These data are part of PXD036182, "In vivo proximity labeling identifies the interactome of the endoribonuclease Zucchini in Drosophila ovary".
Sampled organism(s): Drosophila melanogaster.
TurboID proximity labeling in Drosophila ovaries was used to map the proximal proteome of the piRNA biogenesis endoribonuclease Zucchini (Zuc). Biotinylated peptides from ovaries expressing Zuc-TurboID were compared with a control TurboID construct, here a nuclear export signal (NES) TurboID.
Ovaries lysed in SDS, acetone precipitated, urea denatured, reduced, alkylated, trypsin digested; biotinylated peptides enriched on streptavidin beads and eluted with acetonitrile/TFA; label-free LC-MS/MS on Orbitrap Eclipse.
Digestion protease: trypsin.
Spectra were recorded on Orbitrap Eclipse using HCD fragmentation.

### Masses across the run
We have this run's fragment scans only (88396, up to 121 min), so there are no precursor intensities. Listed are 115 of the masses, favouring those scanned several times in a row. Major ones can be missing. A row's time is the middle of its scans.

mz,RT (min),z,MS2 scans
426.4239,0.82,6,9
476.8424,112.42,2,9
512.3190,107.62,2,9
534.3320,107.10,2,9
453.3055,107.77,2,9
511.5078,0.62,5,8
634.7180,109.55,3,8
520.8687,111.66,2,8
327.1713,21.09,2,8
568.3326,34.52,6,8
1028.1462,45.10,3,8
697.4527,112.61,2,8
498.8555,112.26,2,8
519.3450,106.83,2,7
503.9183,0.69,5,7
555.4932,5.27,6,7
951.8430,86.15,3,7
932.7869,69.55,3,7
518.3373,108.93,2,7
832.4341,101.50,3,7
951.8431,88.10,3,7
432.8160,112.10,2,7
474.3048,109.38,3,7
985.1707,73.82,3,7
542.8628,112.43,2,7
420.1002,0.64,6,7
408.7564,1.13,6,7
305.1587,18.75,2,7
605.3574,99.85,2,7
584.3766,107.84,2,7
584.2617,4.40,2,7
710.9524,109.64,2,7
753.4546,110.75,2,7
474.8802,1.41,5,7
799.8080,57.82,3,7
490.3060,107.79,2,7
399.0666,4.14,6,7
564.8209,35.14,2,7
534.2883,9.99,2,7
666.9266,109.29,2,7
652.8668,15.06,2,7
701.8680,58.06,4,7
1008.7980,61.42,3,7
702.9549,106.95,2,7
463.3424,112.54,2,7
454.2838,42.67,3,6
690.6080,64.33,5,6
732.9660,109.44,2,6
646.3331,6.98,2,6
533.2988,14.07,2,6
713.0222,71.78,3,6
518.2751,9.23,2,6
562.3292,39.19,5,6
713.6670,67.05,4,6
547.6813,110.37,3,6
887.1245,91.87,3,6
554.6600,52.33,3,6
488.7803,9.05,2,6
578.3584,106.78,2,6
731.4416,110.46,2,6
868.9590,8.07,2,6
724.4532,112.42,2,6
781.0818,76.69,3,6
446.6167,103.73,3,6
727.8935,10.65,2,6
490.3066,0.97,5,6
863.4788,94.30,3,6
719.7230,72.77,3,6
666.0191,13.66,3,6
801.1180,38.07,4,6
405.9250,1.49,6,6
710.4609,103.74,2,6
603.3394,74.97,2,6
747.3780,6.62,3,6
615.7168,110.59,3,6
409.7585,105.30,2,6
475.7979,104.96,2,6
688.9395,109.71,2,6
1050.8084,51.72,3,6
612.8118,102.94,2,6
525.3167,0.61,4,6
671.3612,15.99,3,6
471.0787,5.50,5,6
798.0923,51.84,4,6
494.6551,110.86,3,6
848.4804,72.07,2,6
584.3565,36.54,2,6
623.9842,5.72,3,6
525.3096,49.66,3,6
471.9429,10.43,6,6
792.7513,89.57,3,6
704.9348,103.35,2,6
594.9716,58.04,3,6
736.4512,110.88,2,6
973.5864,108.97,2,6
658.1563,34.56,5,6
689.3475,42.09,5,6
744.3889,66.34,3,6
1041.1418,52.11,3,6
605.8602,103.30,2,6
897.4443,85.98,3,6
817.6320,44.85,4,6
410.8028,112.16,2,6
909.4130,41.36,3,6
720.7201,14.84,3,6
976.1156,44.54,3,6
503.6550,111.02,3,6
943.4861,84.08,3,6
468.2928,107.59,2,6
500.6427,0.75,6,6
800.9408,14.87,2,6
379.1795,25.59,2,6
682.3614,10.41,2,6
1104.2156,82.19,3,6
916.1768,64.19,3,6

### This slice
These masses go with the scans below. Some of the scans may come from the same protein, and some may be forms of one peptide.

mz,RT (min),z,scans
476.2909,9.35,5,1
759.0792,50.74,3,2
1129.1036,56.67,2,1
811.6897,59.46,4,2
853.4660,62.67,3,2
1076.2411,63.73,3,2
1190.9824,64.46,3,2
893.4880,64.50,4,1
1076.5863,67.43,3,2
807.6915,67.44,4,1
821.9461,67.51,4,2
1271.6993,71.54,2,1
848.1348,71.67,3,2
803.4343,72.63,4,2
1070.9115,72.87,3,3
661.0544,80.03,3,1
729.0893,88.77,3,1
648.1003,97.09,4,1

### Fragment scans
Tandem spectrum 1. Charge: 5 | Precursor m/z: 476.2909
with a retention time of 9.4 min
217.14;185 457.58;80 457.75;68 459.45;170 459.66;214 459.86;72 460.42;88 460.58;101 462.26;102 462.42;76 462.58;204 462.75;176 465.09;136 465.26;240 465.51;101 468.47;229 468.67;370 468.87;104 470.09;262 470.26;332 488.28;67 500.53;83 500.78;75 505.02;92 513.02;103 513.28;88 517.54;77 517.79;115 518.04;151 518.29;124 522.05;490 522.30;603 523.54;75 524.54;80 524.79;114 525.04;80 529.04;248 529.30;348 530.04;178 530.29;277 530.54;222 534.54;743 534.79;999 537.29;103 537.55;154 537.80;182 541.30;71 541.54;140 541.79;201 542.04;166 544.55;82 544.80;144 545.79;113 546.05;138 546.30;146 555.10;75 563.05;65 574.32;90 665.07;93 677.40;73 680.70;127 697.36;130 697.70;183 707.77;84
Explained peaks: no assignments
ID: unknown

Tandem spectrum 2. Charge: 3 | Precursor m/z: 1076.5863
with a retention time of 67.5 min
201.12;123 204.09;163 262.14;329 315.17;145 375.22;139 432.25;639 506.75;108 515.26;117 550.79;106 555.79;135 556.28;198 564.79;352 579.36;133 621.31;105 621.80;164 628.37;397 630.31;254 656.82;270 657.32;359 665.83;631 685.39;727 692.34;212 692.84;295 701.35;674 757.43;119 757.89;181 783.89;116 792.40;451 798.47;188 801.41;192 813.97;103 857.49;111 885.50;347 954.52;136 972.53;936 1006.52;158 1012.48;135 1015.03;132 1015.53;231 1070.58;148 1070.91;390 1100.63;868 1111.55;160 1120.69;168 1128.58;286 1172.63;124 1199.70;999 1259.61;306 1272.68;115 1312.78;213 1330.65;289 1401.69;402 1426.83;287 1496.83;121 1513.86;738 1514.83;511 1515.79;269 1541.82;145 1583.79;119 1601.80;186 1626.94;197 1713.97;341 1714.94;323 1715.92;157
Explained peaks:
m/z 262.14: y2 +DK
m/z 375.22: y3 +L
m/z 432.25: y4 +G
m/z 628.37: y6 +PV
m/z 685.39: y7 +G
m/z 798.47: y8 +L
m/z 885.50: y9 +S
m/z 972.53: y10 +S
m/z 1100.63: y11 +K
m/z 1199.70: y12 +V
m/z 1312.78: y13 +I
m/z 1426.83: y14 +N
m/z 1513.86: y15 +S
m/z 757.43: y15++
m/z 1626.94: y16 +I
m/z 813.97: y16++
m/z 1713.97: y17 +S
m/z 857.49: y17++
m/z 515.26: b10++
m/z 1128.58: b11 +V
m/z 564.79: b11++
m/z 1259.61: b12 +M
m/z 630.31: b12++
m/z 1330.65: b13 +A
m/z 665.83: b13++
m/z 1401.69: b14 +A
m/z 701.35: b14++
m/z 757.89: b15++ +L
m/z 1601.80: b16 +S
m/z 801.41: b16++
m/z 1015.03: b20++
m/z 954.52: y10-H2O
m/z 1496.83: y15-NH3
m/z 1541.82: y31-NH3++
m/z 1012.48: b10-NH3
m/z 506.75: b10-NH3++
m/z 1111.55: b11-NH3
m/z 555.79: b11-H2O++
m/z 556.28: b11-NH3++
m/z 621.31: b12-H2O++
m/z 621.80: b12-NH3++
m/z 656.82: b13-H2O++
m/z 657.32: b13-NH3++
m/z 692.34: b14-H2O++
m/z 692.84: b14-NH3++
m/z 1583.79: b16-H2O
m/z 792.40: b16-H2O++
m/z 1006.52: b20-NH3++
m/z 1070.58: precursor-H2O+++
m/z 1070.91: precursor-NH3+++
m/z 201.12: int(LS)
m/z 315.17: int(ISN)
m/z 1015.53: b20++ iso1
ID: QSGASVRTQNVMAALSISNIVKSSLGPVGLDK (99%)
Source protein: T-complex protein 1 subunit alpha (CCT1, P12613)

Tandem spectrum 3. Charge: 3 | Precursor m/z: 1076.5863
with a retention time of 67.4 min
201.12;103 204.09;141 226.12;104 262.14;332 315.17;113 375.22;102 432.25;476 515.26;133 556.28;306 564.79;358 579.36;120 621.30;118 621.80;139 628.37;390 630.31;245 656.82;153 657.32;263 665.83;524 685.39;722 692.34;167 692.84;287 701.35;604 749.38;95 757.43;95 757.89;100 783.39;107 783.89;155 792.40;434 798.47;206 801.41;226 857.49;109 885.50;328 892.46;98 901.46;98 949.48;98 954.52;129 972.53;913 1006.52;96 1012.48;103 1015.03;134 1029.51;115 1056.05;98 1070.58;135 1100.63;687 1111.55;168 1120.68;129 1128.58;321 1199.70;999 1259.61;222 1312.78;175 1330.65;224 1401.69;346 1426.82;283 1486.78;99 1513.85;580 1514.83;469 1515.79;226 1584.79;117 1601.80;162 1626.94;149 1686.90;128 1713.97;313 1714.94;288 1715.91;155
The same precursor as scan 2 and at about the same time. Shared peaks include scan 2's y12, y13, y14, y15, y15++, y16, y17 and y17++.
Explained peaks:
m/z 262.14: y2 +DK
m/z 375.22: y3 +L
m/z 432.25: y4 +G
m/z 628.37: y6 +PV
m/z 685.39: y7 +G
m/z 798.47: y8 +L
m/z 885.50: y9 +S
m/z 972.53: y10 +S
m/z 1100.63: y11 +K
m/z 1199.70: y12 +V
m/z 1312.78: y13 +I
m/z 1426.82: y14 +N
m/z 1513.85: y15 +S
m/z 757.43: y15++
m/z 1626.94: y16 +I
m/z 1713.97: y17 +S
m/z 857.49: y17++
m/z 1029.51: b10
m/z 515.26: b10++
m/z 1128.58: b11 +V
m/z 564.79: b11++
m/z 1259.61: b12 +M
m/z 630.31: b12++
m/z 1330.65: b13 +A
m/z 665.83: b13++
m/z 1401.69: b14 +A
m/z 701.35: b14++
m/z 757.89: b15++ +L
m/z 1601.80: b16 +S
m/z 801.41: b16++
m/z 901.46: b18++ +IS
m/z 1015.03: b20++ +NI
m/z 954.52: y10-H2O
m/z 1012.48: b10-NH3
m/z 1111.55: b11-NH3
m/z 556.28: b11-NH3++
m/z 621.30: b12-H2O++
m/z 621.80: b12-NH3++
m/z 656.82: b13-H2O++
m/z 657.32: b13-NH3++
m/z 692.34: b14-H2O++
m/z 692.84: b14-NH3++
m/z 749.38: b15-NH3++
m/z 1584.79: b16-NH3
m/z 792.40: b16-H2O++
m/z 892.46: b18-H2O++
m/z 949.48: b19-H2O++
m/z 1006.52: b20-NH3++
m/z 1056.05: b21-NH3++
m/z 1070.58: precursor-H2O+++
m/z 201.12: int(LS)
m/z 315.17: int(ISN)
ID: QSGASVRTQNVMAALSISNIVKSSLGPVGLDK (99%)
Source protein: T-complex protein 1 subunit alpha (CCT1, P12613)

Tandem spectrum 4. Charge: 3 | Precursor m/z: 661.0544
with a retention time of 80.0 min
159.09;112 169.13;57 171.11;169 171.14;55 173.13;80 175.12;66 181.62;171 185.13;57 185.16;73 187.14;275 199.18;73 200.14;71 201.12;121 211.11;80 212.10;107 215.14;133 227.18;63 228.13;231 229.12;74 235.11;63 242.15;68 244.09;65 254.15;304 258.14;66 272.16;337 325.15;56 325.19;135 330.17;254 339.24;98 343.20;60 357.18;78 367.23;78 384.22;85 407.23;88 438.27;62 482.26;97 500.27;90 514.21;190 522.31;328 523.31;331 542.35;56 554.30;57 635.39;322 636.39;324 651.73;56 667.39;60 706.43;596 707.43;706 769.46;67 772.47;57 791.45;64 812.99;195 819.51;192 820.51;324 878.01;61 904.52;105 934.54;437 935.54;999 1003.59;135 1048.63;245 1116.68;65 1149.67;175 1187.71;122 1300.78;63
Explained peaks:
m/z 407.23: y3 +PYK
m/z 791.45: y6 +ERV
m/z 904.52: y7 +L
m/z 1003.59: y8 +V
m/z 1116.68: y9 +L
m/z 1187.71: y10 +A
m/z 1300.78: y11 +I
m/z 707.43: y12++ +L
m/z 812.99: y14++ +PN
m/z 934.54: y16++ +NE
m/z 228.13: b2 +LN
m/z 357.18: b3 +E
m/z 211.11: b2-NH3
m/z 200.14: a2
m/z 325.19: int(PNL)
m/z 438.27: int(PNLI)
ID: LNEPNLIALVLERVPYK (99%)
Source protein: LD10780p (Dmel\CG12325, Q5U0X8)

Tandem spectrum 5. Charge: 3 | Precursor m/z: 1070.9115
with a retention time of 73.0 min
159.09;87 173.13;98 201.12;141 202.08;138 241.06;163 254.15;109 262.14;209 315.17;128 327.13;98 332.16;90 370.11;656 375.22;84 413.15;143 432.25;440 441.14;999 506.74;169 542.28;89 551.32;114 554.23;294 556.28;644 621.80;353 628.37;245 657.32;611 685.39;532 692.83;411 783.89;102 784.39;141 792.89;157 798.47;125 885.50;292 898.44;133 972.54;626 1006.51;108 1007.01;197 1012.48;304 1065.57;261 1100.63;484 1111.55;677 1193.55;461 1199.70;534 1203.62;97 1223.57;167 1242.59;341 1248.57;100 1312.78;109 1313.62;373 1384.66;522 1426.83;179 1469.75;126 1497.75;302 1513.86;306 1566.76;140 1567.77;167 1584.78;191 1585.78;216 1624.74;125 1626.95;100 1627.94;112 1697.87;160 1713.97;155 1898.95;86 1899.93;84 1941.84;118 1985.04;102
Against scan 2, the neutral mass is about 17.02 Da lighter. Recurring here: scan 2's y10, y11, y12, y13, y14, y15, y16 and y17. Moved by the same mass, divided by the ion's charge: scan 2's b10++ to 506.74, b11 to 1111.55, b11++ to 556.28, b12 to 1242.59, b12++ to 621.80.
Explained peaks:
m/z 262.14: y2 +DK
m/z 375.22: y3 +L
m/z 432.25: y4 +G
m/z 628.37: y6 +PV
m/z 685.39: y7 +G
m/z 798.47: y8 +L
m/z 885.50: y9 +S
m/z 972.54: y10 +S
m/z 1100.63: y11 +K
m/z 1199.70: y12 +V
m/z 1312.78: y13 +I
m/z 1426.83: y14 +N
m/z 1513.86: y15 +S
m/z 1626.95: y16 +I
m/z 1713.97: y17 +S
m/z 327.13: b4
m/z 898.44: b9
m/z 1012.48: b10 +N
m/z 506.74: b10++
m/z 1111.55: b11 +V
m/z 556.28: b11++
m/z 1242.59: b12 +M
m/z 621.80: b12++
m/z 1313.62: b13 +A
m/z 657.32: b13++
m/z 1384.66: b14 +A
m/z 692.83: b14++
m/z 1497.75: b15 +L
m/z 1584.78: b16 +S
m/z 792.89: b16++
m/z 1697.87: b17 +I
m/z 1898.95: b19 +SN
m/z 1006.51: b20++ +I
m/z 1566.76: b16-H2O
m/z 783.89: b16-H2O++
m/z 784.39: b16-NH3++
m/z 1469.75: a15
m/z 173.13: int(LS-CO)
m/z 201.12: int(LS)
m/z 202.08: int(SN)
m/z 254.15: int(GPV)
m/z 315.17: int(ISN)
m/z 1007.01: b20++ iso1
m/z 1567.77: b16-H2O iso1
m/z 1585.78: b16 iso1
m/z 1627.94: y16 iso1
ID: (pyro)-QSGASVRTQNVMAALSISNIVKSSLGPVGLDK (99%)
Source protein: T-complex protein 1 subunit alpha (CCT1, P12613)

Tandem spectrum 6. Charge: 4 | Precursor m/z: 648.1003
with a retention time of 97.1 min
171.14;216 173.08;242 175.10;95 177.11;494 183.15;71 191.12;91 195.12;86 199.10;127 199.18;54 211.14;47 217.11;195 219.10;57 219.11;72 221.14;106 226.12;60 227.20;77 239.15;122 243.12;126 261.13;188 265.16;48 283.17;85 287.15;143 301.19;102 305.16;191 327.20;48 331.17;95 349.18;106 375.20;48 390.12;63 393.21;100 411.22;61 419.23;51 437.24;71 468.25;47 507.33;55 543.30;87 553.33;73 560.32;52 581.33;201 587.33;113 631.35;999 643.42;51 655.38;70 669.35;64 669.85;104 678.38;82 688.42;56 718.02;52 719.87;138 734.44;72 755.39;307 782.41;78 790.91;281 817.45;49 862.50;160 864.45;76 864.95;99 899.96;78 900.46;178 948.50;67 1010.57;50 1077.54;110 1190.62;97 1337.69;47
Explained peaks:
m/z 301.19: y3 +GPK
m/z 560.32: y5 +MK
m/z 688.42: y6 +K
m/z 817.45: y7 +E
m/z 948.50: y8 +M
m/z 1077.54: y9 +E
m/z 1190.62: y10 +I
m/z 1337.69: y11 +F
m/z 669.35: y11++
m/z 719.87: y12++ +T
m/z 755.39: y13++ +A
m/z 790.91: y14++ +A
m/z 864.45: y15++ +F
m/z 899.96: y16++ +A
m/z 226.12: b3 +AGP
m/z 468.25: b5 +LE
m/z 581.33: b6 +L
m/z 678.38: b7 +P
m/z 862.50: b9 +LA
m/z 283.17: y3-H2O
m/z 553.33: a6
m/z 669.85: y11++ iso1
m/z 864.95: y15++ iso1
ID: AGPLELPLAFAATFIEMEKMKGPK (99%)
Source protein: Integrator complex subunit 8 (IntS8, A1ZAK1)

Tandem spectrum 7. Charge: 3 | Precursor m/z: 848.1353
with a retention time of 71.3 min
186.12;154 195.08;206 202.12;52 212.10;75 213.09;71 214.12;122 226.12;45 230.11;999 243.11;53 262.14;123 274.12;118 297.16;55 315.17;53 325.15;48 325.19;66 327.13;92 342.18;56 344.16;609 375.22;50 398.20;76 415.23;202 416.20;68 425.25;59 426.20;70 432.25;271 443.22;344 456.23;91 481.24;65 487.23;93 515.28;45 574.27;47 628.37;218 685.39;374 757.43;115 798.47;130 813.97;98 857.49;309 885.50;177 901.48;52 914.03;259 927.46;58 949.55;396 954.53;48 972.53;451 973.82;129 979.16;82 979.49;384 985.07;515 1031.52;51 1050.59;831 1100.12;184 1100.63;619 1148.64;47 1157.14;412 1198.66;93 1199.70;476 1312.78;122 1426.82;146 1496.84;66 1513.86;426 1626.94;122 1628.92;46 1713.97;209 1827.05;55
Relative to scan 2, the neutral mass is about 685.35 Da lighter. Shared peaks include scan 2's y13, y14, y15, y15++, y16, y16++, y17 and y17++. Shifted by that mass: scan 2's b11 to 443.22 (b4 here), b12 to 574.27 (b5 here).
Explained peaks:
m/z 262.14: y2 +DK
m/z 375.22: y3 +L
m/z 432.25: y4 +G
m/z 628.37: y6 +PV
m/z 685.39: y7 +G
m/z 798.47: y8 +L
m/z 885.50: y9 +S
m/z 972.53: y10 +S
m/z 1100.63: y11 +K
m/z 1199.70: y12 +V
m/z 1312.78: y13 +I
m/z 1426.82: y14 +N
m/z 1513.86: y15 +S
m/z 757.43: y15++
m/z 1626.94: y16 +I
m/z 813.97: y16++
m/z 1713.97: y17 +S
m/z 857.49: y17++
m/z 1827.05: y18 +L
m/z 914.03: y18++
m/z 949.55: y19++ +A
m/z 985.07: y20++ +A
m/z 1050.59: y21++ +M
m/z 1100.12: y22++ +V
m/z 1157.14: y23++ +N
m/z 230.11: b2 +TQ
m/z 344.16: b3 +N
m/z 443.22: b4 +V
m/z 574.27: b5 +M
m/z 954.53: y10-H2O
m/z 1496.84: y15-NH3
m/z 1148.64: y23-NH3++
m/z 212.10: b2-H2O
m/z 213.09: b2-NH3
m/z 327.13: b3-NH3
m/z 426.20: b4-NH3
m/z 202.12: a2
m/z 415.23: a4
m/z 186.12: int(NV-CO)
m/z 214.12: int(NV)
m/z 243.11: int(QN)
m/z 274.12: int(MAA)
m/z 297.16: int(ISN-H2O)
m/z 315.17: int(ISN)
m/z 342.18: int(QNV)
m/z 416.20: int(NVMA)
ID: TQNVMAALSISNIVKSSLGPVGLDK (99%)
Source protein: T-complex protein 1 subunit alpha (CCT1, P12613)

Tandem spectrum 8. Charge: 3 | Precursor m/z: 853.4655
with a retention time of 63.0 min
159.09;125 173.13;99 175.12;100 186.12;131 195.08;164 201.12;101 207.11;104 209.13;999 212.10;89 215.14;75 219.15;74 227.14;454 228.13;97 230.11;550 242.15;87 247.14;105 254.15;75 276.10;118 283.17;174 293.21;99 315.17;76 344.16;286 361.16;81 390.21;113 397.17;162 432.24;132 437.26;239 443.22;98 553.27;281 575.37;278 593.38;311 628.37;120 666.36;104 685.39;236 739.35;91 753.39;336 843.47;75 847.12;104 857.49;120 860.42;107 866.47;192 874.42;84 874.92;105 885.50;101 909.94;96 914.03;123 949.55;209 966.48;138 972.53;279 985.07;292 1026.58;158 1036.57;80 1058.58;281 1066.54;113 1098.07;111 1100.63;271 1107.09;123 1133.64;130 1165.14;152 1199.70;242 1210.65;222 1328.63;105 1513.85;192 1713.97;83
Compared with scan 7, the neutral mass is about 15.99 Da heavier. Shared peaks include scan 7's y11, y12, y15, y17, y17++, y18++, y19++ and y20++. Moved by the same mass, divided by the ion's charge: scan 7's y21++ to 1058.58, y23++ to 1165.14.
Explained peaks:
m/z 432.24: y4
m/z 628.37: y6 +PV
m/z 685.39: y7 +G
m/z 885.50: y9 +SL
m/z 972.53: y10 +S
m/z 1100.63: y11 +K
m/z 1199.70: y12 +V
m/z 1513.85: y15 +SNI
m/z 1713.97: y17 +SI
m/z 857.49: y17++
m/z 914.03: y18++ +L
m/z 949.55: y19++ +A
m/z 985.07: y20++ +A
m/z 1058.58: y21++ +M(ox)
m/z 1165.14: y23++ +NV
m/z 230.11: b2 +TQ
m/z 344.16: b3 +N
m/z 443.22: b4 +V
m/z 1026.58: y21-CH4SO++
m/z 212.10: b2-H2O
m/z 254.15: int(GPV)
m/z 315.17: int(ISN)
m/z 361.16: int(NVM(ox))
ID: TQNVM(ox)AALSISNIVKSSLGPVGLDK (99%)
Source protein: T-complex protein 1 subunit alpha (CCT1, P12613)

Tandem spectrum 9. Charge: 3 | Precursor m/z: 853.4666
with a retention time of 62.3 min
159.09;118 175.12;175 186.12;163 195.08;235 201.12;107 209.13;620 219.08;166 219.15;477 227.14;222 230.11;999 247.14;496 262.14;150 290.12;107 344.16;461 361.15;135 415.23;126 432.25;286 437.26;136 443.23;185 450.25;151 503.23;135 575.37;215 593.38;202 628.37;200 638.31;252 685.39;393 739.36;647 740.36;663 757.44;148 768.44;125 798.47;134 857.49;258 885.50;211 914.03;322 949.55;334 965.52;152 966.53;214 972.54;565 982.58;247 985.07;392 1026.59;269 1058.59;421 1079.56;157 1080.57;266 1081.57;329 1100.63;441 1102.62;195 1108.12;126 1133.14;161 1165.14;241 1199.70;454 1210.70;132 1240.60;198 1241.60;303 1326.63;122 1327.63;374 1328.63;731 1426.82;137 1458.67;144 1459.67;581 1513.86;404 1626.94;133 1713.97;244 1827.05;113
Same precursor as scan 8. Shared peaks include scan 8's y15, y17, y17++, y18++, y19++, y20++, y21++ and y23++.
Explained peaks:
m/z 262.14: y2 +DK
m/z 432.25: y4 +GL
m/z 628.37: y6 +PV
m/z 685.39: y7 +G
m/z 798.47: y8 +L
m/z 885.50: y9 +S
m/z 972.54: y10 +S
m/z 1100.63: y11 +K
m/z 1199.70: y12 +V
m/z 1426.82: y14 +NI
m/z 1513.86: y15 +S
m/z 757.44: y15++
m/z 1626.94: y16 +I
m/z 1713.97: y17 +S
m/z 857.49: y17++
m/z 1827.05: y18 +L
m/z 914.03: y18++
m/z 949.55: y19++ +A
m/z 985.07: y20++ +A
m/z 1058.59: y21++ +M(ox)
m/z 1108.12: y22++ +V
m/z 1165.14: y23++ +N
m/z 230.11: b2 +TQ
m/z 344.16: b3 +N
m/z 443.23: b4 +V
m/z 1026.59: y21-CH4SO++
m/z 1133.14: y23-CH4SO++
m/z 415.23: a4
m/z 201.12: int(LS)
m/z 219.08: int(M(ox)A)
m/z 290.12: int(M(ox)AA)
m/z 361.15: int(NVM(ox))
ID: TQNVM(ox)AALSISNIVKSSLGPVGLDK (99%)
Source protein: T-complex protein 1 subunit alpha (CCT1, P12613)
Apparently also in the isolation window: VFMSC(cam)NLITGMFQR (2+), giving y1 175.12, b2 247.14, y3 450.25, y5 638.31, y6 739.36, y8 965.52, y9 1079.56, y11 1326.63

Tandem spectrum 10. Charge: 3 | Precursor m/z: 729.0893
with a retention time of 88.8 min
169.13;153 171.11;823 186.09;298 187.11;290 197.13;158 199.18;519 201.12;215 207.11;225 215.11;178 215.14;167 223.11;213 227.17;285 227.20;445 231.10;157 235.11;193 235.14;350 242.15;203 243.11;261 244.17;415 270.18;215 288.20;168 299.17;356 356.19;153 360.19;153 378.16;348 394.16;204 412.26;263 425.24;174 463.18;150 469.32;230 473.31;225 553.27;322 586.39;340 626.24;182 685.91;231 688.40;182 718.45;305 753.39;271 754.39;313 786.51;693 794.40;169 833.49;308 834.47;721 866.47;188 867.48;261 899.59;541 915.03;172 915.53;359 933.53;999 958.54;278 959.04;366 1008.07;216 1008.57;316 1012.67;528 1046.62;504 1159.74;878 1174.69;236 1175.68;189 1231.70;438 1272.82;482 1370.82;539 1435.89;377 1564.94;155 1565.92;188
Explained peaks:
m/z 244.17: y2 +PK
m/z 473.31: y4 +TK
m/z 586.39: y5 +L
m/z 786.51: y7 +SI
m/z 899.59: y8 +L
m/z 1012.67: y9 +L
m/z 1159.74: y10 +F
m/z 1272.82: y11 +L
m/z 1435.89: y12 +Y
m/z 718.45: y12++
m/z 1564.94: y13 +E
m/z 833.49: y14++ +T
m/z 915.03: y15++ +Y
m/z 958.54: y16++ +S
m/z 1008.07: y17++ +V
m/z 171.11: b2 +GI
m/z 270.18: b3 +V
m/z 394.16: int(YTE)
m/z 915.53: y15++ iso1
m/z 959.04: y16++ iso1
m/z 1008.57: y17++ iso1
ID: GIVSYTEYLFLLSILTKPK (99%)
Source protein: Mitochondrial calcium uptake 3, isoform D (MICU3, A0A0B4KHF1)

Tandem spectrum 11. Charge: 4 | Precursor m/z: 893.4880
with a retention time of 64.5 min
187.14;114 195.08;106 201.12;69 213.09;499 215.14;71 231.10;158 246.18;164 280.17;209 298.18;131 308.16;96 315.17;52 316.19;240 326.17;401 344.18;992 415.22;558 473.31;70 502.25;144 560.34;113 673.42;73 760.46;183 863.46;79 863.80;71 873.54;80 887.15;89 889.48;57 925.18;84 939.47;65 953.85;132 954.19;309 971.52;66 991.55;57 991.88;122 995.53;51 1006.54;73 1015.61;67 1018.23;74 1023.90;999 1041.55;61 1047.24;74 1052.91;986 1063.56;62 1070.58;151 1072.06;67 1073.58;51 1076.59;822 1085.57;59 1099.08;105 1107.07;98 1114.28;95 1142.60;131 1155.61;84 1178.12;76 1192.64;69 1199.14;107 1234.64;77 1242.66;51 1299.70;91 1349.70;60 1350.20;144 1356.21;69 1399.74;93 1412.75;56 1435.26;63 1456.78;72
Explained peaks:
m/z 246.18: y2 +VK
m/z 473.31: y4 +NI
m/z 560.34: y5 +S
m/z 673.42: y6 +I
m/z 760.46: y7 +S
m/z 873.54: y8 +L
m/z 1015.61: y10 +AA
m/z 1073.58: y21++
m/z 887.15: y26+++
m/z 953.85: y28+++ +SI
m/z 991.55: y29+++ +L
m/z 1023.90: y30+++ +P
m/z 1052.91: y31+++ +S
m/z 1076.59: y32+++ +A
m/z 1114.28: y33+++ +L
m/z 231.10: b2 +(ac)-ST
m/z 344.18: b3 +L
m/z 415.22: b4 +A
m/z 502.25: b5 +S
m/z 1349.70: b27++
m/z 213.09: b2-H2O
m/z 326.17: b3-H2O
m/z 316.19: a3
m/z 187.14: int(TL-CO)
m/z 201.12: int(LS)
m/z 215.14: int(TL)
m/z 280.17: int(SPL-H2O)
m/z 298.18: int(SPL)
m/z 315.17: int(ISN)
m/z 954.19: y28+++ iso1
m/z 991.88: y29+++ iso1
m/z 1350.20: b27++ iso1
ID: (ac)-STLASPLSIAGTRQSGASVRTQNVMAALSISNIVK (90%)
Source protein: T-complex protein 1 subunit alpha (CCT1, P12613)

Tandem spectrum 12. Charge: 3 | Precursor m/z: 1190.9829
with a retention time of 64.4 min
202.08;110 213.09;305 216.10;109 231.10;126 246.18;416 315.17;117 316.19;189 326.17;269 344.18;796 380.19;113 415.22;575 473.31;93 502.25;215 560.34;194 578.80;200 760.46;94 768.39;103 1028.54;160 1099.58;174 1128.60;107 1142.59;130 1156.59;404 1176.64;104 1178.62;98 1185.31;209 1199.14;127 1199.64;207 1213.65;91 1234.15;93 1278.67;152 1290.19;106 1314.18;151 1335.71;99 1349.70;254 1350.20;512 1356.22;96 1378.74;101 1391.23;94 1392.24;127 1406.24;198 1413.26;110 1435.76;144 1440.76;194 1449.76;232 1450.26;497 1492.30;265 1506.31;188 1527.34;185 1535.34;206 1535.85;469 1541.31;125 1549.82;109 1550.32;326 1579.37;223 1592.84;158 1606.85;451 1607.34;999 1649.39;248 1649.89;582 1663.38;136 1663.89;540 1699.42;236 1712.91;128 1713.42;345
Same neutral mass as scan 11, in a different charge state and at about the same time. The peaks in common include that scan's b3, b4, b5, b27++, y2, y4, y5 and y7.
Explained peaks:
m/z 246.18: y2 +VK
m/z 473.31: y4 +NI
m/z 560.34: y5 +S
m/z 760.46: y7 +SI
m/z 1535.34: y30++
m/z 231.10: b2 +(ac)-ST
m/z 344.18: b3 +L
m/z 415.22: b4 +A
m/z 502.25: b5 +S
m/z 1278.67: b25++
m/z 1314.18: b26++ +A
m/z 1349.70: b27++ +A
m/z 1406.24: b28++ +L
m/z 1449.76: b29++ +S
m/z 1506.31: b30++ +I
m/z 1549.82: b31++ +S
m/z 1606.85: b32++ +N
m/z 1663.38: b33++ +I
m/z 1712.91: b34++ +V
m/z 213.09: b2-H2O
m/z 326.17: b3-H2O
m/z 1440.76: b29-H2O++
m/z 1541.31: b31-NH3++
m/z 316.19: a3
m/z 1185.31: precursor-NH3+++
m/z 202.08: int(SN)
m/z 216.10: int(QS)
m/z 315.17: int(ISN)
m/z 1350.20: b27++ iso1
m/z 1450.26: b29++ iso1
m/z 1535.85: y30++ iso1
m/z 1550.32: b31++ iso1
m/z 1607.34: b32++ iso1
m/z 1713.42: b34++ iso1
ID: (ac)-STLASPLSIAGTRQSGASVRTQNVMAALSISNIVK (90%)
Source protein: T-complex protein 1 subunit alpha (CCT1, P12613)

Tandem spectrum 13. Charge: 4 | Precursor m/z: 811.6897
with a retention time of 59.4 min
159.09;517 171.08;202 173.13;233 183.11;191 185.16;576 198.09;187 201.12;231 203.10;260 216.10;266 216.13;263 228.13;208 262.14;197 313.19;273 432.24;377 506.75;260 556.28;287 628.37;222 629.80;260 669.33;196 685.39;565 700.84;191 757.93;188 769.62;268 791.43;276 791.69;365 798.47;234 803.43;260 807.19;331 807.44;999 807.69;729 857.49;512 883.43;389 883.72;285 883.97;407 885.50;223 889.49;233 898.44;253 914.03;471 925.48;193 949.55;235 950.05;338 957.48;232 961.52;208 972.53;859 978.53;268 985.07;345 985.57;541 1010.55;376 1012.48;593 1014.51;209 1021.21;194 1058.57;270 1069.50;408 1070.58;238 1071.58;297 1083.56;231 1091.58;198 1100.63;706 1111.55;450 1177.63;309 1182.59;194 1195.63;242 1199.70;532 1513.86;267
Against scan 2, the neutral mass is about 15.99 Da heavier. Shared peaks include scan 2's y7, y8, y9, y10, y11, y12, y15 and y17++.
Explained peaks:
m/z 262.14: y2 +DK
m/z 432.24: y4 +GL
m/z 628.37: y6 +PV
m/z 685.39: y7 +G
m/z 798.47: y8 +L
m/z 885.50: y9 +S
m/z 972.53: y10 +S
m/z 1100.63: y11 +K
m/z 1199.70: y12 +V
m/z 1513.86: y15 +SNI
m/z 857.49: y17++ +SI
m/z 914.03: y18++ +L
m/z 949.55: y19++ +A
m/z 985.07: y20++ +A
m/z 1058.57: y21++ +M(ox)
m/z 216.10: b2 +QS
m/z 198.09: b2-H2O
m/z 669.33: b7-NH3
m/z 898.44: b9-NH3
m/z 1012.48: b10-NH3
m/z 506.75: b10-NH3++
m/z 1111.55: b11-NH3
m/z 556.28: b11-NH3++
m/z 629.80: b12-NH3++
m/z 700.84: b14-NH3++
m/z 957.48: b19-H2O++
m/z 1014.51: b20-NH3++
m/z 807.19: precursor-H2O++++
m/z 807.44: precursor-NH3++++
m/z 173.13: int(LS-CO)
m/z 183.11: int(LS-H2O)
m/z 201.12: int(LS)
m/z 216.13: int(KS)
m/z 228.13: int(NI)
m/z 807.69: precursor-NH3++++ iso1
m/z 950.05: y19++ iso1
m/z 985.57: y20++ iso1
ID: QSGASVRTQNVM(ox)AALSISNIVKSSLGPVGLDK (99%)
Source protein: T-complex protein 1 subunit alpha (CCT1, P12613)

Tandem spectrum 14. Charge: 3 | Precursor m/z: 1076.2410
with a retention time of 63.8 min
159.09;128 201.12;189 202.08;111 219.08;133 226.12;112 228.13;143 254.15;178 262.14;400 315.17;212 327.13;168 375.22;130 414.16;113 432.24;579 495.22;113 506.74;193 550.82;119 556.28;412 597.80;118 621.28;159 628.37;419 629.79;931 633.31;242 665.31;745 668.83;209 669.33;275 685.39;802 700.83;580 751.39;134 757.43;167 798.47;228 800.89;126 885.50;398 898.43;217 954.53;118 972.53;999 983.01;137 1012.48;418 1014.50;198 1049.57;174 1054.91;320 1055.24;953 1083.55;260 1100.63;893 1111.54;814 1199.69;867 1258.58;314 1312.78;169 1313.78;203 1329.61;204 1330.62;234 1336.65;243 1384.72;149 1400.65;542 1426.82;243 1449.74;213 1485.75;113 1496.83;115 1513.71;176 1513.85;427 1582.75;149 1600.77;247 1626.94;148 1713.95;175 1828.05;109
Relative to scan 5, this peptide measures about 15.99 Da heavier. Shared peaks include that scan's y10, y11, y12, y13, y14, y15, y16 and y17. Shifted by that mass, divided by the ion's charge: that scan's b12 to 1258.58, b12++ to 629.79, b13 to 1329.61, b13++ to 665.31, b14 to 1400.65.
Explained peaks:
m/z 262.14: y2 +DK
m/z 375.22: y3 +L
m/z 432.24: y4 +G
m/z 628.37: y6 +PV
m/z 685.39: y7 +G
m/z 798.47: y8 +L
m/z 885.50: y9 +S
m/z 972.53: y10 +S
m/z 1100.63: y11 +K
m/z 550.82: y11++
m/z 1199.69: y12 +V
m/z 1312.78: y13 +I
m/z 1426.82: y14 +N
m/z 1513.85: y15 +S
m/z 757.43: y15++
m/z 1626.94: y16 +I
m/z 1713.95: y17 +S
m/z 327.13: b4
m/z 414.16: b5 +S
m/z 669.33: b7 +VR
m/z 898.43: b9 +TQ
m/z 1012.48: b10 +N
m/z 506.74: b10++
m/z 1111.54: b11 +V
m/z 556.28: b11++
m/z 1258.58: b12 +M(ox)
m/z 629.79: b12++
m/z 1329.61: b13 +A
m/z 665.31: b13++
m/z 1400.65: b14 +A
m/z 700.83: b14++
m/z 1600.77: b16 +LS
m/z 800.89: b16++
m/z 1014.50: b20++
m/z 954.53: y10-H2O
m/z 1496.83: y15-NH3
m/z 495.22: b6-H2O
m/z 621.28: b12-NH3++
m/z 1336.65: b14-CH4SO
m/z 1449.74: b15-CH4SO
m/z 1582.75: b16-H2O
m/z 1083.55: a11
m/z 1054.91: precursor-CH4SO+++
m/z 201.12: int(LS)
m/z 202.08: int(SN)
m/z 219.08: int(M(ox)A)
m/z 228.13: int(NI)
m/z 254.15: int(GPV)
m/z 315.17: int(ISN)
m/z 1055.24: precursor-CH4SO+++ iso1
m/z 1313.78: y13 iso1
m/z 1330.62: b13 iso1
ID: (pyro)-QSGASVRTQNVM(ox)AALSISNIVKSSLGPVGLDK (99%)
Source protein: T-complex protein 1 subunit alpha (CCT1, P12613)

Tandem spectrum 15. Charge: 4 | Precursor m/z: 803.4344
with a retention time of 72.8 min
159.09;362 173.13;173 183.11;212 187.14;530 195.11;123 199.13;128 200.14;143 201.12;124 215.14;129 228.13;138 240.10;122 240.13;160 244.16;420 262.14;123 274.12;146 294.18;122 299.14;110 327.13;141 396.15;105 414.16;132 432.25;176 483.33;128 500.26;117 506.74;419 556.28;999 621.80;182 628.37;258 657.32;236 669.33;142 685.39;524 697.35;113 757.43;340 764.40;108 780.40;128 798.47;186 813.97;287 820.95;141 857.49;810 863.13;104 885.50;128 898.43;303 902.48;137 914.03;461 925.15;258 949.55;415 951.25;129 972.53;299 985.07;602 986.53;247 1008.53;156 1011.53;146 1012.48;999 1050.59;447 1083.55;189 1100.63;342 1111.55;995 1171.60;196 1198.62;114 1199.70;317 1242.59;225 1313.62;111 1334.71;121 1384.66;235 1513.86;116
Same neutral mass as scan 5, at another charge and at about the same time. The peaks in common include scan 5's y6, y7, y8, y9, y10, y11, y12 and y15.
Explained peaks:
m/z 262.14: y2 +DK
m/z 432.25: y4 +GL
m/z 628.37: y6 +PV
m/z 685.39: y7 +G
m/z 798.47: y8 +L
m/z 885.50: y9 +S
m/z 972.53: y10 +S
m/z 1100.63: y11 +K
m/z 1199.70: y12 +V
m/z 1513.86: y15 +SNI
m/z 757.43: y15++
m/z 813.97: y16++ +I
m/z 857.49: y17++ +S
m/z 914.03: y18++ +L
m/z 949.55: y19++ +A
m/z 985.07: y20++ +A
m/z 1050.59: y21++ +M
m/z 327.13: b4
m/z 414.16: b5 +S
m/z 669.33: b7 +VR
m/z 898.43: b9 +TQ
m/z 1012.48: b10 +N
m/z 506.74: b10++
m/z 1111.55: b11 +V
m/z 556.28: b11++
m/z 1242.59: b12 +M
m/z 621.80: b12++
m/z 1313.62: b13 +A
m/z 657.32: b13++
m/z 1384.66: b14 +A
m/z 396.15: b5-H2O
m/z 299.14: a4
m/z 1083.55: a11
m/z 173.13: int(LS-CO)
m/z 183.11: int(LS-H2O)
m/z 200.14: int(NI-CO)
m/z 201.12: int(LS)
m/z 228.13: int(NI)
m/z 274.12: int(MAA)
m/z 500.26: int(RTQN)
ID: (pyro)-QSGASVRTQNVMAALSISNIVKSSLGPVGLDK (99%)
Source protein: T-complex protein 1 subunit alpha (CCT1, P12613)

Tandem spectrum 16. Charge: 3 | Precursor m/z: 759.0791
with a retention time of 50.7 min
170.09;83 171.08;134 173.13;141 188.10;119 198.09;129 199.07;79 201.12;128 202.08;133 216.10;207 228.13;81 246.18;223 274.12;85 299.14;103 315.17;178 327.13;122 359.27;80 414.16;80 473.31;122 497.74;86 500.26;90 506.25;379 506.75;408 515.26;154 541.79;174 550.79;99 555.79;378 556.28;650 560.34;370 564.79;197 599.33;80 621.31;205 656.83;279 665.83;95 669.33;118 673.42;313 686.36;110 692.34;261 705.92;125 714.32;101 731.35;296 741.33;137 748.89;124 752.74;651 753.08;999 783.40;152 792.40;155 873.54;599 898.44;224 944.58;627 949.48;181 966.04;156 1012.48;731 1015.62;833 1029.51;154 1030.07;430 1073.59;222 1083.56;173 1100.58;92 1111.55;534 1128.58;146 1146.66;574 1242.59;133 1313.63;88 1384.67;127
Explained peaks:
m/z 246.18: y2 +VK
m/z 359.27: y3 +I
m/z 473.31: y4 +N
m/z 560.34: y5 +S
m/z 673.42: y6 +I
m/z 873.54: y8 +LS
m/z 944.58: y9 +A
m/z 1015.62: y10 +A
m/z 1146.66: y11 +M
m/z 966.04: y18++
m/z 1030.07: y20++ +GA
m/z 1073.59: y21++ +S
m/z 216.10: b2 +QS
m/z 686.36: b7
m/z 1029.51: b10 +TQN
m/z 515.26: b10++
m/z 1128.58: b11 +V
m/z 564.79: b11++
m/z 665.83: b13++ +MA
m/z 198.09: b2-H2O
m/z 199.07: b2-NH3
m/z 327.13: b4-NH3
m/z 414.16: b5-NH3
m/z 669.33: b7-NH3
m/z 898.44: b9-NH3
m/z 1012.48: b10-NH3
m/z 506.25: b10-H2O++
m/z 506.75: b10-NH3++
m/z 1111.55: b11-NH3
m/z 555.79: b11-H2O++
m/z 556.28: b11-NH3++
m/z 1242.59: b12-NH3
m/z 621.31: b12-H2O++
m/z 1313.63: b13-NH3
m/z 656.83: b13-H2O++
m/z 1384.67: b14-NH3
m/z 692.34: b14-H2O++
m/z 748.89: b15-H2O++
m/z 792.40: b16-H2O++
m/z 949.48: b19-H2O++
m/z 188.10: a2
m/z 1100.58: a11
m/z 752.74: precursor-H2O+++
m/z 753.08: precursor-NH3+++
m/z 173.13: int(LS-CO)
m/z 201.12: int(LS)
m/z 202.08: int(SN)
m/z 228.13: int(NI)
m/z 274.12: int(MAA)
m/z 315.17: int(ISN)
m/z 500.26: int(RTQN)
ID: QSGASVRTQNVMAALSISNIVK with an M+1 precursor (99%)
Source protein: T-complex protein 1 subunit alpha (CCT1, P12613)

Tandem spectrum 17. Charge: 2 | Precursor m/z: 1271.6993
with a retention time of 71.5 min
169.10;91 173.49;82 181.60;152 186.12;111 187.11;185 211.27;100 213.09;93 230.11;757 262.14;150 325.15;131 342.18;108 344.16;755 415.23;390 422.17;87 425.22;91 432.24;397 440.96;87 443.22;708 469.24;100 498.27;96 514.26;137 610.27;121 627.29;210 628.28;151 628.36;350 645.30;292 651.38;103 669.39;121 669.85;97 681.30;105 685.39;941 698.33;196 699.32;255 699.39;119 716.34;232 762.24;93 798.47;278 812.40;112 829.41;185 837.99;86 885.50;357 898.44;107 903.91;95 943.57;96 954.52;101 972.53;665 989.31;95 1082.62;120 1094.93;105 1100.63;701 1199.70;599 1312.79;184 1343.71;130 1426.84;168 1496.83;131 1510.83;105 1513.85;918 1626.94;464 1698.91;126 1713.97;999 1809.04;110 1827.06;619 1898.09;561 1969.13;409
Same neutral mass as scan 7, in a different charge state and at about the same time. Recurring here: scan 7's y10, y11, y12, y13, y15, y16, y17 and y18.
Explained peaks:
m/z 262.14: y2 +DK
m/z 432.24: y4 +GL
m/z 628.36: y6 +PV
m/z 685.39: y7 +G
m/z 798.47: y8 +L
m/z 885.50: y9 +S
m/z 972.53: y10 +S
m/z 1100.63: y11 +K
m/z 1199.70: y12 +V
m/z 1312.79: y13 +I
m/z 1513.85: y15 +SN
m/z 1626.94: y16 +I
m/z 1713.97: y17 +S
m/z 1827.06: y18 +L
m/z 1898.09: y19 +A
m/z 1969.13: y20 +A
m/z 230.11: b2 +TQ
m/z 344.16: b3 +N
m/z 443.22: b4 +V
m/z 645.30: b6 +MA
m/z 716.34: b7 +A
m/z 829.41: b8 +L
m/z 954.52: y10-H2O
m/z 1082.62: y11-H2O
m/z 1496.83: y15-NH3
m/z 1809.04: y18-H2O
m/z 213.09: b2-NH3
m/z 627.29: b6-H2O
m/z 628.28: b6-NH3
m/z 698.33: b7-H2O
m/z 699.32: b7-NH3
m/z 812.40: b8-NH3
m/z 898.44: b9-H2O
m/z 415.23: a4
m/z 342.18: int(QNV)
ID: TQNVMAALSISNIVKSSLGPVGLDK (99%)
Source protein: T-complex protein 1 subunit alpha (CCT1, P12613)

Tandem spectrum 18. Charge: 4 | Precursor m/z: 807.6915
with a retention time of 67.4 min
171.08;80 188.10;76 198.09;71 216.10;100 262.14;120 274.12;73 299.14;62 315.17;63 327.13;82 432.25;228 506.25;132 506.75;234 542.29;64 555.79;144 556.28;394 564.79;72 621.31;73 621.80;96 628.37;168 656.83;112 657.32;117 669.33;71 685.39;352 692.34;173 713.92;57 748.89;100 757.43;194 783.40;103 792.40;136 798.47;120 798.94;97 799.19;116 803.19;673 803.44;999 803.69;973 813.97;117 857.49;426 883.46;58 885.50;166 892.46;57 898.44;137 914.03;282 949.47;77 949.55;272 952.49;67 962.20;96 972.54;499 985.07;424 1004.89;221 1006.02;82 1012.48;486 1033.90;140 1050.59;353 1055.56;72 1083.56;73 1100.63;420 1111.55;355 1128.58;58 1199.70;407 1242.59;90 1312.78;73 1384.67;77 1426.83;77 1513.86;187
Same neutral mass as scan 2, at another charge and at about the same time. The peaks in common include scan 2's y11, y12, y13, y14, y15, y15++, y16++ and y17++.
Explained peaks:
m/z 262.14: y2 +DK
m/z 432.25: y4 +GL
m/z 628.37: y6 +PV
m/z 685.39: y7 +G
m/z 798.47: y8 +L
m/z 885.50: y9 +S
m/z 972.54: y10 +S
m/z 1100.63: y11 +K
m/z 1199.70: y12 +V
m/z 1312.78: y13 +I
m/z 1426.83: y14 +N
m/z 713.92: y14++
m/z 1513.86: y15 +S
m/z 757.43: y15++
m/z 813.97: y16++ +I
m/z 857.49: y17++ +S
m/z 914.03: y18++ +L
m/z 949.55: y19++ +A
m/z 985.07: y20++ +A
m/z 1050.59: y21++ +M
m/z 962.20: y28+++
m/z 1004.89: y30+++ +GA
m/z 1033.90: y31+++ +S
m/z 216.10: b2 +QS
m/z 1128.58: b11
m/z 564.79: b11++
m/z 198.09: b2-H2O
m/z 327.13: b4-NH3
m/z 669.33: b7-NH3
m/z 898.44: b9-NH3
m/z 1012.48: b10-NH3
m/z 506.25: b10-H2O++
m/z 506.75: b10-NH3++
m/z 1111.55: b11-NH3
m/z 555.79: b11-H2O++
m/z 556.28: b11-NH3++
m/z 1242.59: b12-NH3
m/z 621.31: b12-H2O++
m/z 621.80: b12-NH3++
m/z 656.83: b13-H2O++
m/z 657.32: b13-NH3++
m/z 1384.67: b14-NH3
m/z 692.34: b14-H2O++
m/z 748.89: b15-H2O++
m/z 792.40: b16-H2O++
m/z 892.46: b18-H2O++
m/z 1006.02: b20-H2O++
m/z 1055.56: b21-H2O++
m/z 188.10: a2
m/z 803.19: precursor-H2O++++
m/z 803.44: precursor-NH3++++
m/z 274.12: int(MAA)
m/z 315.17: int(ISN)
m/z 803.69: precursor-NH3++++ iso1
ID: QSGASVRTQNVMAALSISNIVKSSLGPVGLDK (99%)
Source protein: T-complex protein 1 subunit alpha (CCT1, P12613)

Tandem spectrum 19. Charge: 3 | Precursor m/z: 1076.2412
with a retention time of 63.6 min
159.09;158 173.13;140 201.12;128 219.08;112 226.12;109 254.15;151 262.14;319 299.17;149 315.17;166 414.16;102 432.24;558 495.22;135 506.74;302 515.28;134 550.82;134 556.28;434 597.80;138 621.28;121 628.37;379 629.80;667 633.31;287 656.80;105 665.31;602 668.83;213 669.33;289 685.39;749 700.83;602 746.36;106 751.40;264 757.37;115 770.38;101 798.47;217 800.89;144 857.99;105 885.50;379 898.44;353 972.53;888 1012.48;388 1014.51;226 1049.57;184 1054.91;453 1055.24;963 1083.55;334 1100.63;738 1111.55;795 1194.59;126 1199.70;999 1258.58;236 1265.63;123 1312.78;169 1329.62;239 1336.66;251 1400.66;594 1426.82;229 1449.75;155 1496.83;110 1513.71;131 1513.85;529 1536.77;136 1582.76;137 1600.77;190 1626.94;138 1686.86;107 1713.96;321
The same precursor as scan 14 and at about the same time. The peaks in common include scan 14's y10, y11, y11++, y12, y13, y14, y15 and y16.
Explained peaks:
m/z 262.14: y2 +DK
m/z 432.24: y4 +GL
m/z 628.37: y6 +PV
m/z 685.39: y7 +G
m/z 798.47: y8 +L
m/z 885.50: y9 +S
m/z 972.53: y10 +S
m/z 1100.63: y11 +K
m/z 550.82: y11++
m/z 1199.70: y12 +V
m/z 1312.78: y13 +I
m/z 1426.82: y14 +N
m/z 1513.85: y15 +S
m/z 1626.94: y16 +I
m/z 414.16: b5
m/z 669.33: b7 +VR
m/z 770.38: b8 +T
m/z 898.44: b9 +Q
m/z 1012.48: b10 +N
m/z 506.74: b10++
m/z 1111.55: b11 +V
m/z 556.28: b11++
m/z 1258.58: b12 +M(ox)
m/z 629.80: b12++
m/z 1329.62: b13 +A
m/z 665.31: b13++
m/z 1400.66: b14 +A
m/z 700.83: b14++
m/z 757.37: b15++ +L
m/z 1600.77: b16 +S
m/z 800.89: b16++
m/z 1014.51: b20++
m/z 1496.83: y15-NH3
m/z 495.22: b6-H2O
m/z 1194.59: b12-CH4SO
m/z 621.28: b12-NH3++
m/z 1265.63: b13-CH4SO
m/z 656.80: b13-NH3++
m/z 1336.66: b14-CH4SO
m/z 1449.75: b15-CH4SO
m/z 1536.77: b16-CH4SO
m/z 1582.76: b16-H2O
m/z 1083.55: a11
m/z 1054.91: precursor-CH4SO+++
m/z 173.13: int(LS-CO)
m/z 201.12: int(LS)
m/z 219.08: int(M(ox)A)
m/z 254.15: int(GPV)
m/z 315.17: int(ISN)
m/z 1055.24: precursor-CH4SO+++ iso1
ID: (pyro)-QSGASVRTQNVM(ox)AALSISNIVKSSLGPVGLDK (99%)
Source protein: T-complex protein 1 subunit alpha (CCT1, P12613)

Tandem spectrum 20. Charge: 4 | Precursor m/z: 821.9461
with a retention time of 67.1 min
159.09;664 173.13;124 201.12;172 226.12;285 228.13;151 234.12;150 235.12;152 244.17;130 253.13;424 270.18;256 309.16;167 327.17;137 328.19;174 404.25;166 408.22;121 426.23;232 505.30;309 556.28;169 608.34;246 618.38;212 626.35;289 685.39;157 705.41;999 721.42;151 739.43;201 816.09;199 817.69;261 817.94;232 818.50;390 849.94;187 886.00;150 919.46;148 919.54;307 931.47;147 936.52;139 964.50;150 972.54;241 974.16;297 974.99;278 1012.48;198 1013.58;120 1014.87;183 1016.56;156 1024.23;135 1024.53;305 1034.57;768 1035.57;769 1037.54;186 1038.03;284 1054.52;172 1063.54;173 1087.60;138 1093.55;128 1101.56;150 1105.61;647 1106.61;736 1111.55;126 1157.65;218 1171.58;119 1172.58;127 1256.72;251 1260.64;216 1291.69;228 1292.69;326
Explained peaks:
m/z 685.39: y7
m/z 972.54: y10 +SSL
m/z 1157.65: y11 +K(cam)
m/z 1256.72: y12 +V
m/z 886.00: y17++
m/z 1013.58: y20++ +AAL
m/z 1012.48: b10-NH3
m/z 1111.55: b11-NH3
m/z 556.28: b11-NH3++
m/z 1291.69: b25-H2O++
m/z 817.69: precursor-NH3++++
m/z 817.94: precursor-NH3++++ iso1
ID: QSGASVRTQNVMAALSISNIVK(cam)SSLGPVGLDK (40%)
Source protein: T-complex protein 1 subunit alpha (CCT1, P12613), if the peptide is right

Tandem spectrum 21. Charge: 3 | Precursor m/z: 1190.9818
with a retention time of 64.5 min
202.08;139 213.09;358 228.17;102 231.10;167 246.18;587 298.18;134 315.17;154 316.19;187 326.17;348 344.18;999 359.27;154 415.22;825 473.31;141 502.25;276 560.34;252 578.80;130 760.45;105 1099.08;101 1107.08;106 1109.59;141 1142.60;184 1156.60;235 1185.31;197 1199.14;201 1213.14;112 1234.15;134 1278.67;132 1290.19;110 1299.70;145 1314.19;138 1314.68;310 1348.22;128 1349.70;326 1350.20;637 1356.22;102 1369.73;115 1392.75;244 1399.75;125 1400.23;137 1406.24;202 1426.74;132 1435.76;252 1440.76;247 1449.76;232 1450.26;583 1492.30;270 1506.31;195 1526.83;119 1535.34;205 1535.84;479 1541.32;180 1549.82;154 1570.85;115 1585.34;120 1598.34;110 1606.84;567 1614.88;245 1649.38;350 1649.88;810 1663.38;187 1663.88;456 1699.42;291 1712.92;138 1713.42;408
Same neutral mass as scan 11, at another charge and at about the same time. The peaks in common include scan 11's b3, b4, b5, b27++, y2, y4, y5 and y7.
Explained peaks:
m/z 246.18: y2 +VK
m/z 359.27: y3 +I
m/z 473.31: y4 +N
m/z 560.34: y5 +S
m/z 760.45: y7 +SI
m/z 1535.34: y30++
m/z 231.10: b2 +(ac)-ST
m/z 344.18: b3 +L
m/z 415.22: b4 +A
m/z 502.25: b5 +S
m/z 1213.14: b24++
m/z 1278.67: b25++ +M
m/z 1314.19: b26++ +A
m/z 1349.70: b27++ +A
m/z 1406.24: b28++ +L
m/z 1449.76: b29++ +S
m/z 1506.31: b30++ +I
m/z 1549.82: b31++ +S
m/z 1606.84: b32++ +N
m/z 1663.38: b33++ +I
m/z 1712.92: b34++ +V
m/z 228.17: y2-H2O
m/z 1570.85: y15-H2O
m/z 1526.83: y30-NH3++
m/z 213.09: b2-H2O
m/z 326.17: b3-H2O
m/z 1440.76: b29-H2O++
m/z 1541.32: b31-NH3++
m/z 1598.34: b32-NH3++
m/z 316.19: a3
m/z 1185.31: precursor-NH3+++
m/z 202.08: int(SN)
m/z 298.18: int(SPL)
m/z 315.17: int(ISN)
m/z 1314.68: b26++ iso1
m/z 1350.20: b27++ iso1
m/z 1450.26: b29++ iso1
m/z 1535.84: y30++ iso1
m/z 1663.88: b33++ iso1
m/z 1713.42: b34++ iso1
ID: (ac)-STLASPLSIAGTRQSGASVRTQNVMAALSISNIVK (90%)
Source protein: T-complex protein 1 subunit alpha (CCT1, P12613)

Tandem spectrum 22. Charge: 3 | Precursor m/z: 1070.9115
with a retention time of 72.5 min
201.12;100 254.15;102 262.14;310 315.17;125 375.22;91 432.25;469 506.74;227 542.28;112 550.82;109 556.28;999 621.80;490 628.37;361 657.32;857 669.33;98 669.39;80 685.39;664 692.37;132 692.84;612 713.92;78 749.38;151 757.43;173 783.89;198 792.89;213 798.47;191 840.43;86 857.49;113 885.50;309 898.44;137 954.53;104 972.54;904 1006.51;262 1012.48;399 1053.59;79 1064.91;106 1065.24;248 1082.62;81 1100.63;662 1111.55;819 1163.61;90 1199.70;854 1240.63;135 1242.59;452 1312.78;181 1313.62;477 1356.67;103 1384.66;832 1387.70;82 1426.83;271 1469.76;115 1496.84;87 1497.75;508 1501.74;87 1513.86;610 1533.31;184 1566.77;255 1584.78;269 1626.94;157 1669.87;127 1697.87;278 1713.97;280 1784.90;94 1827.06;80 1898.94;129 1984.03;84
The same precursor as scan 5. Recurring here: that scan's y10, y11, y12, y13, y14, y15, y16 and y17.
Explained peaks:
m/z 262.14: y2 +DK
m/z 375.22: y3 +L
m/z 432.25: y4 +G
m/z 628.37: y6 +PV
m/z 685.39: y7 +G
m/z 798.47: y8 +L
m/z 885.50: y9 +S
m/z 972.54: y10 +S
m/z 1100.63: y11 +K
m/z 550.82: y11++
m/z 1199.70: y12 +V
m/z 1312.78: y13 +I
m/z 1426.83: y14 +N
m/z 713.92: y14++
m/z 1513.86: y15 +S
m/z 757.43: y15++
m/z 1626.94: y16 +I
m/z 1713.97: y17 +S
m/z 857.49: y17++
m/z 1827.06: y18 +L
m/z 669.33: b7
m/z 898.44: b9 +TQ
m/z 1012.48: b10 +N
m/z 506.74: b10++
m/z 1111.55: b11 +V
m/z 556.28: b11++
m/z 1242.59: b12 +M
m/z 621.80: b12++
m/z 1313.62: b13 +A
m/z 657.32: b13++
m/z 1384.66: b14 +A
m/z 692.84: b14++
m/z 1497.75: b15 +L
m/z 749.38: b15++
m/z 1584.78: b16 +S
m/z 792.89: b16++
m/z 1697.87: b17 +I
m/z 1784.90: b18 +S
m/z 1898.94: b19 +N
m/z 1006.51: b20++ +I
m/z 1163.61: b23++ +VKS
m/z 954.53: y10-H2O
m/z 1082.62: y11-H2O
m/z 1496.84: y15-NH3
m/z 1566.77: b16-H2O
m/z 783.89: b16-H2O++
m/z 840.43: b17-H2O++
m/z 1356.67: a14
m/z 1469.76: a15
m/z 1669.87: a17
m/z 1064.91: precursor-H2O+++
m/z 1065.24: precursor-NH3+++
m/z 201.12: int(LS)
m/z 254.15: int(GPV)
m/z 315.17: int(ISN)
ID: (pyro)-QSGASVRTQNVMAALSISNIVKSSLGPVGLDK (99%)
Source protein: T-complex protein 1 subunit alpha (CCT1, P12613)

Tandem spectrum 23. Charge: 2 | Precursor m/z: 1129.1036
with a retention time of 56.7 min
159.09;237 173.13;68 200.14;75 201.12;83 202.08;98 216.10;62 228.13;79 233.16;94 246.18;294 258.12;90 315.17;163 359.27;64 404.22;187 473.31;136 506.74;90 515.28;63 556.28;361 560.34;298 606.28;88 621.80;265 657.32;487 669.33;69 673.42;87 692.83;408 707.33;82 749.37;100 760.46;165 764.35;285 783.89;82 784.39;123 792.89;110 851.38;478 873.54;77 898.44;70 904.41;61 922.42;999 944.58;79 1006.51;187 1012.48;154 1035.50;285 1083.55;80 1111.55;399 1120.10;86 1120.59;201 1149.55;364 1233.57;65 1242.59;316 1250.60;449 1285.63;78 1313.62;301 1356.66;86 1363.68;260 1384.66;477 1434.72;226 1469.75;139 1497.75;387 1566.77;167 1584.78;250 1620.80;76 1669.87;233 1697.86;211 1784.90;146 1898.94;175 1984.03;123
Compared with scan 15, this peptide measures about 953.52 Da lighter. The peaks in common include that scan's b10, b11, b11++, b12, b12++, b13, b13++ and b14. Shifted by that mass: scan 15's y12 to 246.18 (y2 here), y15 to 560.34 (y5 here).
Explained peaks:
m/z 246.18: y2 +VK
m/z 359.27: y3 +I
m/z 473.31: y4 +N
m/z 560.34: y5 +S
m/z 673.42: y6 +I
m/z 760.46: y7 +S
m/z 873.54: y8 +L
m/z 944.58: y9 +A
m/z 669.33: b7
m/z 898.44: b9 +TQ
m/z 1012.48: b10 +N
m/z 1111.55: b11 +V
m/z 556.28: b11++
m/z 1242.59: b12 +M
m/z 621.80: b12++
m/z 1313.62: b13 +A
m/z 657.32: b13++
m/z 1384.66: b14 +A
m/z 692.83: b14++
m/z 1497.75: b15 +L
m/z 749.37: b15++
m/z 1584.78: b16 +S
m/z 792.89: b16++
m/z 1697.86: b17 +I
m/z 1784.90: b18 +S
m/z 1898.94: b19 +N
m/z 1006.51: b20++ +I
m/z 1566.77: b16-H2O
m/z 783.89: b16-H2O++
m/z 1083.55: a11
m/z 1285.63: a13
m/z 1356.66: a14
m/z 1469.75: a15
m/z 1669.87: a17
m/z 1120.10: precursor-H2O++
m/z 1120.59: precursor-NH3++
m/z 173.13: int(LS-CO)
m/z 200.14: int(NI-CO)
m/z 201.12: int(LS)
m/z 202.08: int(SN)
m/z 216.10: int(SGA)
m/z 228.13: int(NI)
m/z 315.17: int(ISN)
m/z 784.39: b16-H2O++ iso1
ID: (pyro)-QSGASVRTQNVMAALSISNIVK (99%)
Source protein: T-complex protein 1 subunit alpha (CCT1, P12613)

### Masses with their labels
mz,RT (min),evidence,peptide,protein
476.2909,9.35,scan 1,unassigned,-
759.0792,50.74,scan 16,QSGASVRTQNVMAALSISNIVK with an M+1 precursor,CCT1
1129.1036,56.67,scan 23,(pyro)-QSGASVRTQNVMAALSISNIVK,CCT1
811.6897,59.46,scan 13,QSGASVRTQNVM(ox)AALSISNIVKSSLGPVGLDK,CCT1
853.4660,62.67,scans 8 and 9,TQNVM(ox)AALSISNIVKSSLGPVGLDK,CCT1
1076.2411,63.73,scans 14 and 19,(pyro)-QSGASVRTQNVM(ox)AALSISNIVKSSLGPVGLDK,CCT1
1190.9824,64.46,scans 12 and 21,(ac)-STLASPLSIAGTRQSGASVRTQNVMAALSISNIVK,CCT1
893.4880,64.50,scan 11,(ac)-STLASPLSIAGTRQSGASVRTQNVMAALSISNIVK,CCT1
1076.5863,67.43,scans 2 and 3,QSGASVRTQNVMAALSISNIVKSSLGPVGLDK,CCT1
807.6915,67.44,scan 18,QSGASVRTQNVMAALSISNIVKSSLGPVGLDK,CCT1
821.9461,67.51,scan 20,QSGASVRTQNVMAALSISNIVK(cam)SSLGPVGLDK (only a guess),"CCT1, if the peptide is right"
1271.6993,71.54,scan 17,TQNVMAALSISNIVKSSLGPVGLDK,CCT1
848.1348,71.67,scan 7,TQNVMAALSISNIVKSSLGPVGLDK,CCT1
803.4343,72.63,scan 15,(pyro)-QSGASVRTQNVMAALSISNIVKSSLGPVGLDK,CCT1
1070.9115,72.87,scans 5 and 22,(pyro)-QSGASVRTQNVMAALSISNIVKSSLGPVGLDK,CCT1
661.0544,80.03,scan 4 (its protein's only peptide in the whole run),LNEPNLIALVLERVPYK,LD10780p (Q5U0X8) (rests on one peptide)
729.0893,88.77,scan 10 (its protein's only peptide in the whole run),GIVSYTEYLFLLSILTKPK,MICU3 (rests on one peptide)
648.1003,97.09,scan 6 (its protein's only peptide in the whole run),AGPLELPLAFAATFIEMEKMKGPK,IntS8 (rests on one peptide)

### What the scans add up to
- Scans 2, 3, 5, 7, 8, 9, 11, 12, 13, 14, 15, 16, 17, 18, 19, 21, 22 and 23: 4 peptides of T-complex protein 1 subunit alpha (CCT1, P12613). These scans cover residues 2-46 of its 557 residues. Scan 20 may belong here too.